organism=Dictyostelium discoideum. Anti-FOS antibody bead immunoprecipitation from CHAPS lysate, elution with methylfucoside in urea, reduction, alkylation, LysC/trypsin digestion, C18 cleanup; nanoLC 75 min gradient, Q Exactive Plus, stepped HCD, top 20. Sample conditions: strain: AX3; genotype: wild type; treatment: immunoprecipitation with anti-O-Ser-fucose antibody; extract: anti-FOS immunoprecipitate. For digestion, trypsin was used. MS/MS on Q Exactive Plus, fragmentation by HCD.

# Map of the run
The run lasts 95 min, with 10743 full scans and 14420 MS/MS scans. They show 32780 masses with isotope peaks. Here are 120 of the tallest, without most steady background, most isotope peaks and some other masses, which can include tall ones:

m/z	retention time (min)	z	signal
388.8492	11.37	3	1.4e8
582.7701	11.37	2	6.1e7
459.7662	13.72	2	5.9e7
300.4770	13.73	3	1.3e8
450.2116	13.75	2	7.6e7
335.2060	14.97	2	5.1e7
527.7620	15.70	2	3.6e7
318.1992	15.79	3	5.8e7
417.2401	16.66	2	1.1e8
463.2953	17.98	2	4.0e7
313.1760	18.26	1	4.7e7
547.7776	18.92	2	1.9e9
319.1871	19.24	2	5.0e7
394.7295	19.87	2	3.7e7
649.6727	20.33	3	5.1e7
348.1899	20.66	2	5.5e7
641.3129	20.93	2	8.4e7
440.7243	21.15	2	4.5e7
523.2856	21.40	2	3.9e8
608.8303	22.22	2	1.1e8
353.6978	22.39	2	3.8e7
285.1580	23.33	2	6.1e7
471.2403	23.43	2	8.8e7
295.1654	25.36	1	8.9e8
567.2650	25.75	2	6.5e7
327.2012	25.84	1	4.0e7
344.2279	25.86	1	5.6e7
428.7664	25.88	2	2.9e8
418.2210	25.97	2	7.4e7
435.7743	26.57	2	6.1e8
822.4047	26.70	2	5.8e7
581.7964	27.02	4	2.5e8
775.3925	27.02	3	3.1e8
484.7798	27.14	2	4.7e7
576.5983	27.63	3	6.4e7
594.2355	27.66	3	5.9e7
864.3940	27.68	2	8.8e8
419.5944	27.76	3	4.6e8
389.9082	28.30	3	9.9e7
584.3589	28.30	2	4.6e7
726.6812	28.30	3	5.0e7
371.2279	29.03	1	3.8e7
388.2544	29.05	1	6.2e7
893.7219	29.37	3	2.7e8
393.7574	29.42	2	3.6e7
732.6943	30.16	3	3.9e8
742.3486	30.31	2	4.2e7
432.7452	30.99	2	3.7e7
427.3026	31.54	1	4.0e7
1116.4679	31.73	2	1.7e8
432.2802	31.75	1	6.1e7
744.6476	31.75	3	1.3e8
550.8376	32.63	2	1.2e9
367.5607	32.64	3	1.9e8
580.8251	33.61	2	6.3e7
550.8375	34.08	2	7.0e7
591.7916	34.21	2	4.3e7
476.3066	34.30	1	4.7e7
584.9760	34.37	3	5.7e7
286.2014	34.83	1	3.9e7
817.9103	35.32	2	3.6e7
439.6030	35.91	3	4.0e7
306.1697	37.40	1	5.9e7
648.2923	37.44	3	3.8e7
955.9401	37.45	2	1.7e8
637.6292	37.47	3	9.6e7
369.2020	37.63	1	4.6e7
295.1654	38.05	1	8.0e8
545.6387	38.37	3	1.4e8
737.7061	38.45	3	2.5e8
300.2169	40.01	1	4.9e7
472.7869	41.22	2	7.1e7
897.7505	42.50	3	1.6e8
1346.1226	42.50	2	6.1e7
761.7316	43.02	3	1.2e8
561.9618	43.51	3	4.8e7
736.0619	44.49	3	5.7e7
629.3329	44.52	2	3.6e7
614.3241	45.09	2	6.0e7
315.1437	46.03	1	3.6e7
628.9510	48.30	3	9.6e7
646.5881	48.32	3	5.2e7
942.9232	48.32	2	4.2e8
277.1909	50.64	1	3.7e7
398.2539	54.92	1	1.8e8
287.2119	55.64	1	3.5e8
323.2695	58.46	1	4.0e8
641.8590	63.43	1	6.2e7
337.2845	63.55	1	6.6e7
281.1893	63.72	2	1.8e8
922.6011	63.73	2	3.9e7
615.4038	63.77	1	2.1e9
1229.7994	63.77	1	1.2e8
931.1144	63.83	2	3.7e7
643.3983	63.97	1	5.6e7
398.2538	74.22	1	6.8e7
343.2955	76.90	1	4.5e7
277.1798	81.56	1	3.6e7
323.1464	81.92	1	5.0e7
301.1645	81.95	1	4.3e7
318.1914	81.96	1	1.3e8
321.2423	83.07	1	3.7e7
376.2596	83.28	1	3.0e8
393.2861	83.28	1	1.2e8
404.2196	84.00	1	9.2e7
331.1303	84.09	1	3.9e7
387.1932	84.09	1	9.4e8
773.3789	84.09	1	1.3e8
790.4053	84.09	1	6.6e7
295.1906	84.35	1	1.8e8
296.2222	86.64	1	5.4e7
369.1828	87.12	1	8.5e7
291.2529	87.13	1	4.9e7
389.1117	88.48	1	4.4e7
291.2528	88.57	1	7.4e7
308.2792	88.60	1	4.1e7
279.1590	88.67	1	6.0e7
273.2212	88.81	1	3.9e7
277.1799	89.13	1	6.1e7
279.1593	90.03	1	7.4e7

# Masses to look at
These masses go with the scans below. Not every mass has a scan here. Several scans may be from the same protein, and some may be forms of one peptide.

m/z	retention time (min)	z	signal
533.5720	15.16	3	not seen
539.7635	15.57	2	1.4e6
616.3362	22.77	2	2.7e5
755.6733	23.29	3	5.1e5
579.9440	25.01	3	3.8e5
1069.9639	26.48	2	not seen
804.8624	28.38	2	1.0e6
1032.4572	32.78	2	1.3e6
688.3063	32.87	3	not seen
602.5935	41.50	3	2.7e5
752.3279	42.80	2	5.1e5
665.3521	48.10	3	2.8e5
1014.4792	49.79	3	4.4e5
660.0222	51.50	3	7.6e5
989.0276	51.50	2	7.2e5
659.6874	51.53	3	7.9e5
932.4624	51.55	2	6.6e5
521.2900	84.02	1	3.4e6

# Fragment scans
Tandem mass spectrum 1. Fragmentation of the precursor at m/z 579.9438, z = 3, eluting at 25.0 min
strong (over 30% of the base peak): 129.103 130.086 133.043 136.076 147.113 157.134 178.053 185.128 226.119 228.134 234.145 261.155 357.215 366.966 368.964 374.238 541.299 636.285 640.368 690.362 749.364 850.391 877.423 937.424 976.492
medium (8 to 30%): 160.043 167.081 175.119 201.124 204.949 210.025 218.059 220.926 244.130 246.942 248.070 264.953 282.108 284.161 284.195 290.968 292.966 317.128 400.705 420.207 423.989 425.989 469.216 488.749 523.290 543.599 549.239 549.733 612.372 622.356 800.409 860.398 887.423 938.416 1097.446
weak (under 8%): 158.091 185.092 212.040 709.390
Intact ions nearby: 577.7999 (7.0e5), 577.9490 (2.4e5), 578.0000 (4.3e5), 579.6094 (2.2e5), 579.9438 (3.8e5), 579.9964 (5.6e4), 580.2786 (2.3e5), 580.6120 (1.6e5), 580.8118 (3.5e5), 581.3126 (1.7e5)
Marked peaks: 147.113 y(1) | 261.155 y(2) | 374.238 y(3) | 690.362 y(6) | 850.391 y(7) | 937.424 y(8) | 469.216 y(8)²⁺ | 1097.446 y(9) | 549.239 y(9)²⁺ | 357.215 b(3) | 541.299 b(5) | 640.368 b(6) | 800.409 b(7) | 400.705 b(7)²⁺ | 887.423 b(8) | 129.103 y(1)-H2O | 130.086 y(1)-NH3 | 244.130 y(2)-NH3 | 523.290 b(5)-H2O | 622.356 b(6)-H2O | 612.372 a(6) | 284.161 internal-PSV | 317.128 internal-GC(+57.02)V | 133.043 imm. C(cam)
First choice: KLDPSVC(+57.02)SC(+57.02)GC(+57.02)VLNK via the M+1 peak
Posterior probability: 99%
Other possibilities: none in contention
From: Protein psiI (psiI, Q54I92)

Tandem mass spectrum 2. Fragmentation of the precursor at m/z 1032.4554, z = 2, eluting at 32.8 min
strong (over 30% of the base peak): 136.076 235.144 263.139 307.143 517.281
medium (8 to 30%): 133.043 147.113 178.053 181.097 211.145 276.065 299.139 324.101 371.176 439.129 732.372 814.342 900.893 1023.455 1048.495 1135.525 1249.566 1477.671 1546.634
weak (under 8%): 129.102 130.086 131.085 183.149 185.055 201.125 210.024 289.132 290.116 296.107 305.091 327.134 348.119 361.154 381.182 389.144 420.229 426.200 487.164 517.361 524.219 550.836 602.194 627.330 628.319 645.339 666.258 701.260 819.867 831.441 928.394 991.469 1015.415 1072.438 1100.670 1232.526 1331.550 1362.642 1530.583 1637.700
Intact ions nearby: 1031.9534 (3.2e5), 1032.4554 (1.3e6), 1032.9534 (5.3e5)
Marked peaks: 147.113 y(1) | 307.143 y(2) | 420.229 y(3) | 517.281 y(4) | 645.339 y(5) | 732.372 y(6) | 831.441 y(7) | 991.469 y(8) | 1048.495 y(9) | 1135.525 y(10) | 1249.566 y(11) | 1362.642 y(12) | 1477.671 y(13) | 1637.700 y(14) | 900.893 y(15)²⁺ | 263.139 b(2) | 426.200 b(3) | 701.260 b(5) | 814.342 b(6) | 928.394 b(7) | 1015.415 b(8) | 1072.438 b(9) | 1331.550 b(11) | 1546.634 b(13) | 129.102 y(1)-H2O | 130.086 y(1)-NH3 | 289.132 y(2)-H2O | 290.116 y(2)-NH3 | 628.319 y(5)-NH3 | 1232.526 y(11)-NH3 | 235.144 a(2) | 1023.455 parent-NH3²⁺ | 183.149 internal-PL-CO | 211.145 internal-PL | 276.065 internal-C(+57.02)D | 296.107 internal-YC(+57.02)-CO | 299.139 internal-YY-CO | 305.091 internal-SGC(+57.02) | 324.101 internal-YC(+57.02) | 327.134 internal-YY | 371.176 internal-PLC(+57.02) | 439.129 internal-YC(+57.02)D | 487.164 internal-YYC(+57.02) | 602.194 internal-YYC(+57.02)D | 133.043 imm. C(cam) | 136.076 imm. Y
First choice: VYYC(+57.02)DINSGC(+57.02)VSQPLC(+57.02)K via the M+1 peak
Posterior probability: 99%
Other possibilities: none in contention
From: Protein psiI (psiI, Q54I92)

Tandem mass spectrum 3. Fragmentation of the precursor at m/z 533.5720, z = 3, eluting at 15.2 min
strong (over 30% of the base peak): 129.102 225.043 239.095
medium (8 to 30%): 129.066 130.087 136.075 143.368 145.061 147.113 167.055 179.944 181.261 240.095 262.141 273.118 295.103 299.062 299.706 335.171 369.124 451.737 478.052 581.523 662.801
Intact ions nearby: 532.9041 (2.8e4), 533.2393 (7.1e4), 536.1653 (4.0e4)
Marked peaks: 147.113 y(1) | 262.141 y(2) | 662.801 y(11)²⁺ | 145.061 b(2) | 273.118 b(3) | 129.102 y(1)-H2O | 130.087 y(1)-NH3
First choice: SGQC(+57.02)TPTSIKC(+57.02)DDK via the M+2 peak
Posterior probability: 80%
Other possibilities: none in contention
From: Protein psiI (psiI, Q54I92), if the peptide is right

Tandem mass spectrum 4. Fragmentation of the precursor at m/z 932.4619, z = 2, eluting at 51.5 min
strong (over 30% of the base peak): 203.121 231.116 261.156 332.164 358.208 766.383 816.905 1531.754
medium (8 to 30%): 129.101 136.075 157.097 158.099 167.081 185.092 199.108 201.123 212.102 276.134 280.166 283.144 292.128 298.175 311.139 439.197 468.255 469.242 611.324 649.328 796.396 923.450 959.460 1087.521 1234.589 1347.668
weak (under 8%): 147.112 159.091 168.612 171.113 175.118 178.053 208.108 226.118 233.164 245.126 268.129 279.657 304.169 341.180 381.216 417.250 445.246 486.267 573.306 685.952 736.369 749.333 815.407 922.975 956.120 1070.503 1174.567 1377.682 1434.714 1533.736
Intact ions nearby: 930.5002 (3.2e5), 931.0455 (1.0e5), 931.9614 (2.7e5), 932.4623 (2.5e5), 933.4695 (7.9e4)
Marked peaks: 147.112 y(1) | 261.156 y(2) | 358.208 y(3) | 486.267 y(4) | 649.328 y(5) | 796.396 y(6) | 959.460 y(7) | 1087.521 y(8) | 1234.589 y(9) | 1347.668 y(10) | 1434.714 y(11) | 1531.754 y(12) | 766.383 y(12)²⁺ | 816.905 y(13)²⁺ | 231.116 b(2) | 332.164 b(3) | 129.101 y(1)-H2O | 341.180 y(3)-NH3 | 468.255 y(4)-H2O | 469.242 y(4)-NH3 | 1070.503 y(8)-NH3 | 611.324 b(6)-H2O | 203.121 a(2) | 304.169 a(3) | 923.450 parent-NH3²⁺ | 157.097 internal-PS-CO | 167.081 internal-PS-H2O | 171.113 internal-TP-CO | 185.092 internal-PS | 199.108 internal-TP | 201.123 internal-VT | 212.102 internal-PN | 226.118 internal-QP | 276.134 internal-FQ | 280.166 internal-VTP-H2O | 283.144 internal-YF-CO | 292.128 internal-QY | 298.175 internal-VTP | 311.139 internal-YF | 439.197 internal-FQY | 445.246 internal-PSLF | 573.306 internal-PSLFQ | 736.369 internal-PSLFQY | 136.075 imm. Y
First choice: MVTPSLFQYFYQPNK via the M+1 peak
Posterior probability: 99%
Other possibilities: none in contention
From: Protein psiI (psiI, Q54I92)

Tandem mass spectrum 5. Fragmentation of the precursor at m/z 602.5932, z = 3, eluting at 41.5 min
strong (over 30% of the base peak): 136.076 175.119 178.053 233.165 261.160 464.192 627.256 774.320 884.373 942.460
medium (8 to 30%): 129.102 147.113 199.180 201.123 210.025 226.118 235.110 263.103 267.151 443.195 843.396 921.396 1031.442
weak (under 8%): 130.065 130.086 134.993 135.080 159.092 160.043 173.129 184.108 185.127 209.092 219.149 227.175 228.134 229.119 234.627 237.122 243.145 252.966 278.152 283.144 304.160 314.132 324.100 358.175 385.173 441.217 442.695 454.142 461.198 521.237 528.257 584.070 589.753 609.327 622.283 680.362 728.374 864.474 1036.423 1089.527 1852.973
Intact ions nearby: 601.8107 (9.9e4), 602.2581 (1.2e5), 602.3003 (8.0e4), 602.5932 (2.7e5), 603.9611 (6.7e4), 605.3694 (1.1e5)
Marked peaks: 175.119 y(1) | 304.160 y(2) | 464.192 y(3) | 627.256 y(4) | 314.132 y(4)²⁺ | 774.320 y(5) | 921.396 y(6) | 461.198 y(6)²⁺ | 1036.423 y(7) | 243.145 b(2) | 358.175 b(3) | 521.237 b(4) | 622.283 b(5) | 385.173 b(6)²⁺ | 884.373 b(7) | 442.695 b(7)²⁺ | 1031.442 b(8) | 589.753 b(9)²⁺ | 226.118 b(2)-NH3 | 235.110 internal-FD-CO | 263.103 internal-FD | 324.100 internal-YC(+57.02) | 136.076 imm. Y | 443.195 b(7)²⁺+i
First choice: NKDYTFDFFYC(+57.02)ER via the M+1 peak
Posterior probability: 99%
Other possibilities: none in contention
From: Protein psiI (psiI, Q54I92)

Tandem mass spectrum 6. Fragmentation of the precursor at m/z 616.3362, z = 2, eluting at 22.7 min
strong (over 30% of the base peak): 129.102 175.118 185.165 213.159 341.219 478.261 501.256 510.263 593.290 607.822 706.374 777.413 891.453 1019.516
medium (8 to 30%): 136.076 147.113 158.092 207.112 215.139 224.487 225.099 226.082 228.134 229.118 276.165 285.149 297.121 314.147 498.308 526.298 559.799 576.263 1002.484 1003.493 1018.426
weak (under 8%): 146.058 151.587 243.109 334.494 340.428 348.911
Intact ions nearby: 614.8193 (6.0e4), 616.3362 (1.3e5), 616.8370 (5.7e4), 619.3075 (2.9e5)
Marked peaks: 175.118 y(1) | 276.165 y(2) | 478.261 y(4) | 593.290 y(5) | 706.374 y(6) | 777.413 y(7) | 891.453 y(8) | 1019.516 y(9) | 510.263 y(9)²⁺ | 559.799 y(10)²⁺ | 213.159 b(2) | 341.219 b(3) | 526.298 b(5) | 158.092 y(1)-NH3 | 576.263 y(5)-NH3 | 1002.484 y(9)-NH3 | 501.256 y(9)-H2O²⁺ | 185.165 a(2) | 498.308 a(5) | 607.822 parent-NH3²⁺ | 228.134 internal-VQ | 229.118 internal-IN(+0.98) | 243.109 internal-QN | 314.147 internal-QNA | 1003.493 y(9)-NH3+i
First choice: LVQNAIN(+0.98)TTTR
Posterior probability: 99%
Other possibilities: none in contention
From: Protein psiI (psiI, Q54I92)

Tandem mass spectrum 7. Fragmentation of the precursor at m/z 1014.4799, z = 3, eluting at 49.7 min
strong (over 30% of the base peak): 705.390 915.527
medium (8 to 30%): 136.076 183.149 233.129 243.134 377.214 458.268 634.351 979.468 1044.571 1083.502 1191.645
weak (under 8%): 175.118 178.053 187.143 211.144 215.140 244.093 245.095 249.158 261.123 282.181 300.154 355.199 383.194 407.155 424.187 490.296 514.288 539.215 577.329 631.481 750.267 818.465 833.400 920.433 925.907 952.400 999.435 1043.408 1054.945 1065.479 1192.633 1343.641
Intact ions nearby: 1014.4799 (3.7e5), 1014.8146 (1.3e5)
Marked peaks: 175.118 y(1) | 377.214 y(3) | 490.296 y(4) | 577.329 y(5) | 634.351 y(6) | 705.390 y(7) | 818.465 y(8) | 915.527 y(9) | 458.268 y(9)²⁺ | 1044.571 y(10) | 1191.645 y(11) | 979.468 y(17)²⁺ | 243.134 b(2) | 300.154 b(3) | 514.288 b(5) | 920.433 b(8) | 1083.502 b(9) | 383.194 b(4)-H2O | 1065.479 b(9)-H2O | 215.140 a(2) | 183.149 internal-PI-CO | 211.144 internal-PI | 233.129 internal-YP-CO | 244.093 internal-DQ | 261.123 internal-YP | 282.181 internal-PIA | 407.155 internal-YDQ | 424.187 internal-YPY | 539.215 internal-PYYD | 136.076 imm. Y
First choice: LEGTIYDQYPYYDNNFEPIAGSLTTR via the M+1 peak
Posterior probability: 99%
Other possibilities: none in contention
From: Protein psiI (psiI, Q54I92)

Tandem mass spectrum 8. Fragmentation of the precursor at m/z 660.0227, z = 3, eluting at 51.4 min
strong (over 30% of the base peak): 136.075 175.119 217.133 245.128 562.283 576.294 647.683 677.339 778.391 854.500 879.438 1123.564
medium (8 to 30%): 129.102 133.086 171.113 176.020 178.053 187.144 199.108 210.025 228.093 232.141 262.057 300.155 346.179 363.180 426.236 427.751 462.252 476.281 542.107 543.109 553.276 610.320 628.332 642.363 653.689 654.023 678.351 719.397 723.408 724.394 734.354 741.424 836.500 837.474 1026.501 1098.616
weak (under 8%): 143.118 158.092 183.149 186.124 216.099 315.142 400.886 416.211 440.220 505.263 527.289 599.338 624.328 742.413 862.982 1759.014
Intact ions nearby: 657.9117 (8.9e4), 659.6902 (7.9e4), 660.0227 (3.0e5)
Marked peaks: 175.119 y(1) | 232.141 y(2) | 363.180 y(3) | 462.252 y(4) | 576.294 y(5) | 677.339 y(6) | 778.391 y(7) | 879.438 y(8) | 440.220 y(8)²⁺ | 1026.501 y(9) | 1123.564 y(10) | 562.283 y(10)²⁺ | 199.108 b(2) | 300.155 b(3) | 527.289 b(5) | 628.332 b(6) | 741.424 b(7) | 854.500 b(8) | 1098.616 b(10) | 158.092 y(1)-NH3 | 553.276 y(10)-H2O²⁺ | 610.320 b(6)-H2O | 723.408 b(7)-H2O | 724.394 b(7)-NH3 | 836.500 b(8)-H2O | 837.474 b(8)-NH3 | 171.113 a(2) | 653.689 parent-H2O³⁺ | 654.023 parent-NH3³⁺ | 216.099 internal-NT | 217.133 internal-PF-CO | 245.128 internal-PF | 346.179 internal-PFT | 426.236 internal-PTLN
First choice: TPTLNTLLPFTTTNVMGR via the M+1 peak
Posterior probability: 99%
Other possibilities: none in contention
From: Protein psiI (psiI, Q54I92)

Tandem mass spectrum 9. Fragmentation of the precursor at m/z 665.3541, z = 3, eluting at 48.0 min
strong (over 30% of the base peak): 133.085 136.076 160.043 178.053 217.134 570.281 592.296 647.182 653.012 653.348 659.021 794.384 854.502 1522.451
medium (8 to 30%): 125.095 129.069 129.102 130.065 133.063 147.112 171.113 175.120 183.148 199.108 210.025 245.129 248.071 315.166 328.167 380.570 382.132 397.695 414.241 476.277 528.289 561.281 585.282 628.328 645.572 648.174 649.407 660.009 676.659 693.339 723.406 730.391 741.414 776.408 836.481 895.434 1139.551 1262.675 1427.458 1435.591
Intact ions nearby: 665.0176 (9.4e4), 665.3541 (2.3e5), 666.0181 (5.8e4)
Marked peaks: 175.120 y(1) | 592.296 y(5) | 693.339 y(6) | 794.384 y(7) | 397.695 y(7)²⁺ | 895.434 y(8) | 1139.551 y(10) | 570.281 y(10)²⁺ | 199.108 b(2) | 628.328 b(6) | 741.414 b(7) | 854.502 b(8) | 528.289 y(5)-CH4SO | 730.391 y(7)-CH4SO | 561.281 y(10)-H2O²⁺ | 723.406 b(7)-H2O | 836.481 b(8)-H2O | 171.113 a(2) | 659.021 parent-H2O³⁺ | 315.166 internal-TNV
First choice: TPTLNTLLPFTTTNVM(+15.99)GR via the M+1 peak
Posterior probability: 99%
Other possibilities: none in contention
From: Protein psiI (psiI, Q54I92)

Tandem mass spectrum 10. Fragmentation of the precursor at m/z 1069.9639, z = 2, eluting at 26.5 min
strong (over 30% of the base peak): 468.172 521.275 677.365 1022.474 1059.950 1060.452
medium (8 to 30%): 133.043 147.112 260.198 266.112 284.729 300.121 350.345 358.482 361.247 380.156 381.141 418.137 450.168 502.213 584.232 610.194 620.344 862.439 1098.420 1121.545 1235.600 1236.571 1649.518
Marked peaks: 147.112 y(1) | 260.198 y(2) | 361.247 y(3) | 521.275 y(4) | 620.344 y(5) | 677.365 y(6) | 862.439 y(8) | 1022.474 y(9) | 1121.545 y(10) | 1235.600 y(11) | 266.112 b(3)-NH3 | 380.156 b(4)-H2O | 381.141 b(4)-NH3 | 468.172 b(5)-NH3 | 1098.420 b(10)-NH3 | 1059.950 parent-H2O²⁺ | 1060.452 parent-NH3²⁺ | 300.121 internal-PDS | 418.137 internal-C(+57.02)EQ | 133.043 imm. C(cam)
First choice: QGPDSC(+57.02)EQNVC(+57.02)NAGVC(+57.02)TIK via the M+2 peak
Posterior probability: 98%
Other possibilities: none in contention
From: Protein psiI (psiI, Q54I92)

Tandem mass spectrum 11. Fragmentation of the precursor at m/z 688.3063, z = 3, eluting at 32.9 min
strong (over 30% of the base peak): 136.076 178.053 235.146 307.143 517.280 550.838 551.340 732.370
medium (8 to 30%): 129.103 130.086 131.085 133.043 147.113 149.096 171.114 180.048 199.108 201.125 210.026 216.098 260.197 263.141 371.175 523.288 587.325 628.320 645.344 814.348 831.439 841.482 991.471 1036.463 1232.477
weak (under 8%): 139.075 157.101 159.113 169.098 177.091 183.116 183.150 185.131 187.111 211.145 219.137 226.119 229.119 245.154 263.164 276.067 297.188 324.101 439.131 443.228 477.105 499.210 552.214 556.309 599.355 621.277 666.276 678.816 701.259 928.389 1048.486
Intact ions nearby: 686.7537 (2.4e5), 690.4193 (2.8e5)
Marked peaks: 147.113 y(1) | 307.143 y(2) | 517.280 y(4) | 645.344 y(5) | 732.370 y(6) | 831.439 y(7) | 991.471 y(8) | 1048.486 y(9) | 263.141 b(2) | 701.259 b(5) | 814.348 b(6) | 928.389 b(7) | 1232.477 b(10) | 129.103 y(1)-H2O | 130.086 y(1)-NH3 | 628.320 y(5)-NH3 | 235.146 a(2) | 371.175 internal-PLC(+57.02) | 439.131 internal-YC(+57.02)D | 552.214 internal-YC(+57.02)DI | 133.043 imm. C(cam) | 136.076 imm. Y
First choice: VYYC(+57.02)DINSGC(+57.02)VSQPLC(+57.02)K
Posterior probability: 99%
Other possibilities: none in contention
From: Protein psiI (psiI, Q54I92)

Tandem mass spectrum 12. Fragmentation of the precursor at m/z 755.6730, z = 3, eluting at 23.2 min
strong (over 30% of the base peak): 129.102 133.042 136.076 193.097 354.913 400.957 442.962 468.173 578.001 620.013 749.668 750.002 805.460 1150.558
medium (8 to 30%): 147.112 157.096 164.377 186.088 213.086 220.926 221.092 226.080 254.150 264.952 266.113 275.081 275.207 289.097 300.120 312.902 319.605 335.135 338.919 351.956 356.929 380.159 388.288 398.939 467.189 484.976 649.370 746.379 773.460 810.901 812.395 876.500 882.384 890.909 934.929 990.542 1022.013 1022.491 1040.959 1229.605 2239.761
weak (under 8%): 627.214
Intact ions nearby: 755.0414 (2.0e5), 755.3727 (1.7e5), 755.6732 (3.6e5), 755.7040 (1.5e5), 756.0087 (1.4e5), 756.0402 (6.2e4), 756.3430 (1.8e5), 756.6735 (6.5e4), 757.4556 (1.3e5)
Marked peaks: 147.112 y(1) | 275.207 y(2) | 388.288 y(3) | 649.370 y(5) | 805.460 y(7) | 876.500 y(8) | 990.542 y(9) | 1150.558 y(10) | 746.379 y(13)²⁺ | 810.901 y(14)²⁺ | 890.909 y(15)²⁺ | 186.088 b(2) | 129.102 y(1)-H2O | 882.384 y(15)-NH3²⁺ | 266.113 b(3)-NH3 | 380.159 b(4)-H2O | 467.189 b(5)-H2O | 468.173 b(5)-NH3 | 627.214 b(6)-H2O | 749.668 parent-H2O³⁺ | 750.002 parent-NH3³⁺ | 300.120 internal-PDS | 133.042 imm. C(cam)
First choice: QGPDSC(+57.02)EQNVC(+57.02)NAGVC(+57.02)TIKK
Posterior probability: 99%
Other possibilities: none in contention
From: Protein psiI (psiI, Q54I92)

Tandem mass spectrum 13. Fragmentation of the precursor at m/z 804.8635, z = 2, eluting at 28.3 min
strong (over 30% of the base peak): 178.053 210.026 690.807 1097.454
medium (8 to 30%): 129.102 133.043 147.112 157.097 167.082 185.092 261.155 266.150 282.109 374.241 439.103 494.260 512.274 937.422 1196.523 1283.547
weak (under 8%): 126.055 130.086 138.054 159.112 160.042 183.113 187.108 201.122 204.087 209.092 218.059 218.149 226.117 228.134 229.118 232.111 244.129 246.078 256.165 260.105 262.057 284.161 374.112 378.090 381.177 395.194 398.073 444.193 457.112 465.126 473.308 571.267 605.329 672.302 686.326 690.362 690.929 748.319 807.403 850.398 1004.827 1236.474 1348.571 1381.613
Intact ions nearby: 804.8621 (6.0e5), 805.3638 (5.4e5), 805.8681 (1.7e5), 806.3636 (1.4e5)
Marked peaks: 147.112 y(1) | 261.155 y(2) | 374.241 y(3) | 473.308 y(4) | 690.362 y(6) | 850.398 y(7) | 937.422 y(8) | 1097.454 y(9) | 1196.523 y(10) | 1283.547 y(11) | 690.807 y(12)²⁺ | 748.319 y(13)²⁺ | 229.118 b(2) | 512.274 b(5) | 672.302 b(6) | 1348.571 b(12) | 129.102 y(1)-H2O | 130.086 y(1)-NH3 | 244.129 y(2)-NH3 | 395.194 b(4)-H2O | 494.260 b(5)-H2O | 201.122 a(2) | 157.097 internal-PS-CO | 159.112 internal-SV-CO | 167.082 internal-PS-H2O | 185.092 internal-PS | 187.108 internal-SV | 218.059 internal-C(+57.02)G | 228.134 internal-LN | 232.111 internal-VC(+57.02)-CO | 260.105 internal-VC(+57.02) | 266.150 internal-PSV-H2O | 284.161 internal-PSV | 378.090 internal-C(+57.02)GC(+57.02) | 444.193 internal-PSVC(+57.02) | 465.126 internal-C(+57.02)SC(+57.02)G | 133.043 imm. C(cam)
First choice: LDPSVC(+57.02)SC(+57.02)GC(+57.02)VLNK
Posterior probability: 99%
Other possibilities: none in contention
From: Protein psiI (psiI, Q54I92)

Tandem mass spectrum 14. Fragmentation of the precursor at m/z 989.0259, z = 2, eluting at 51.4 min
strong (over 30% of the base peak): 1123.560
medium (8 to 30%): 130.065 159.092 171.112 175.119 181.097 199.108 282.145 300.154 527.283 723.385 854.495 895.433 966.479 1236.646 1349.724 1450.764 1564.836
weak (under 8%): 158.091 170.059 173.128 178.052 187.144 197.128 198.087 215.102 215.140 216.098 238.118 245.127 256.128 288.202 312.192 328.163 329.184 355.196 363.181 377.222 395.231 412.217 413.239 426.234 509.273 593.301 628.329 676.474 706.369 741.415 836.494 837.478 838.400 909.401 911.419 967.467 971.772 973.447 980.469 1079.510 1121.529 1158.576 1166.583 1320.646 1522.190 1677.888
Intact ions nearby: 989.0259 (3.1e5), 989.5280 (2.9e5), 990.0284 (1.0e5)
Marked peaks: 175.119 y(1) | 363.181 y(3) | 1123.560 y(10) | 1236.646 y(11) | 1349.724 y(12) | 1450.764 y(13) | 1564.836 y(14) | 1677.888 y(15) | 199.108 b(2) | 300.154 b(3) | 413.239 b(4) | 527.283 b(5) | 628.329 b(6) | 741.415 b(7) | 854.495 b(8) | 158.091 y(1)-NH3 | 181.097 b(2)-H2O | 282.145 b(3)-H2O | 395.231 b(4)-H2O | 509.273 b(5)-H2O | 836.494 b(8)-H2O | 837.478 b(8)-NH3 | 171.112 a(2) | 187.144 internal-TL-CO | 197.128 internal-TL-H2O | 198.087 internal-NT-H2O | 215.140 internal-TL | 216.098 internal-NT | 245.127 internal-PF | 312.192 internal-PTL | 329.184 internal-TLN | 426.234 internal-PTLN
First choice: TPTLNTLLPFTTTNVMGR
Posterior probability: 99%
Other possibilities: none in contention
From: Protein psiI (psiI, Q54I92)

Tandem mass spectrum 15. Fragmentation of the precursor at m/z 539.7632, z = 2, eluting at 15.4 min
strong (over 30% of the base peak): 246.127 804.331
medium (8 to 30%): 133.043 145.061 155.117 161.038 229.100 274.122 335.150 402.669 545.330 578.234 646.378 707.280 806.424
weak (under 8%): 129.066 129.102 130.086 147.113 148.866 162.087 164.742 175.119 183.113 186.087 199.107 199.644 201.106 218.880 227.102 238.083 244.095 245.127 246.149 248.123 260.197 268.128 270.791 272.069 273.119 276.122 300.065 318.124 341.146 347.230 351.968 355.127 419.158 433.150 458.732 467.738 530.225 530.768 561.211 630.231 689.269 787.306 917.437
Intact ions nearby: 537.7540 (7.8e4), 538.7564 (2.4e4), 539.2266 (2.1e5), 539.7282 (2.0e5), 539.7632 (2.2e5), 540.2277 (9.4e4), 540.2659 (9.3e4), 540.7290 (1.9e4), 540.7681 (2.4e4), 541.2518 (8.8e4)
Marked peaks: 147.113 y(1) | 260.197 y(2) | 347.230 y(3) | 545.330 y(5) | 646.378 y(6) | 467.738 y(8)²⁺ | 145.061 b(2) | 273.119 b(3) | 433.150 b(4) | 129.102 y(1)-H2O | 130.086 y(1)-NH3 | 917.437 y(8)-NH3 | 458.732 y(8)-H2O²⁺ | 245.127 a(3) | 133.043 imm. C(cam)
First choice: SGQC(+57.02)TPTSIK
Posterior probability: 90%
Other possibilities: none in contention
From: Protein psiI (psiI, Q54I92)

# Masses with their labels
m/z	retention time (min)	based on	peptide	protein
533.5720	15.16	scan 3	SGQC(+57.02)TPTSIKC(+57.02)DDK via the M+2 peak (uncertain)	psiI, if the peptide is right
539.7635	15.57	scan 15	SGQC(+57.02)TPTSIK	psiI
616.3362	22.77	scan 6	LVQNAIN(+0.98)TTTR	psiI
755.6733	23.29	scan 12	QGPDSC(+57.02)EQNVC(+57.02)NAGVC(+57.02)TIKK	psiI
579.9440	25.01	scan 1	KLDPSVC(+57.02)SC(+57.02)GC(+57.02)VLNK via the M+1 peak	psiI
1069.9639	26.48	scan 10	QGPDSC(+57.02)EQNVC(+57.02)NAGVC(+57.02)TIK via the M+2 peak	psiI
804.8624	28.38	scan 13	LDPSVC(+57.02)SC(+57.02)GC(+57.02)VLNK	psiI
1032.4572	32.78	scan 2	VYYC(+57.02)DINSGC(+57.02)VSQPLC(+57.02)K via the M+1 peak	psiI
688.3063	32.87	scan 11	VYYC(+57.02)DINSGC(+57.02)VSQPLC(+57.02)K	psiI
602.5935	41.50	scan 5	NKDYTFDFFYC(+57.02)ER via the M+1 peak	psiI
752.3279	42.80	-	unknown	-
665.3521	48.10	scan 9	TPTLNTLLPFTTTNVM(+15.99)GR via the M+1 peak	psiI
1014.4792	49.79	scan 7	LEGTIYDQYPYYDNNFEPIAGSLTTR via the M+1 peak	psiI
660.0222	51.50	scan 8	TPTLNTLLPFTTTNVMGR via the M+1 peak	psiI
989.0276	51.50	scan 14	TPTLNTLLPFTTTNVMGR	psiI
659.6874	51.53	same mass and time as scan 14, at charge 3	TPTLNTLLPFTTTNVMGR	psiI
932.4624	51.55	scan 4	MVTPSLFQYFYQPNK via the M+1 peak	psiI
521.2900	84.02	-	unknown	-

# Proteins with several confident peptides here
- Scans 1, 2, 4, 5, 6, 7, 8, 9, 10, 11, 12, 13, 14 and 15: 11 peptides of Protein psiI (psiI, Q54I92). These scans cover residues 30-99, 220-232, 322-331 and 393-443 of its 719 residues. Scan 3 may belong here too.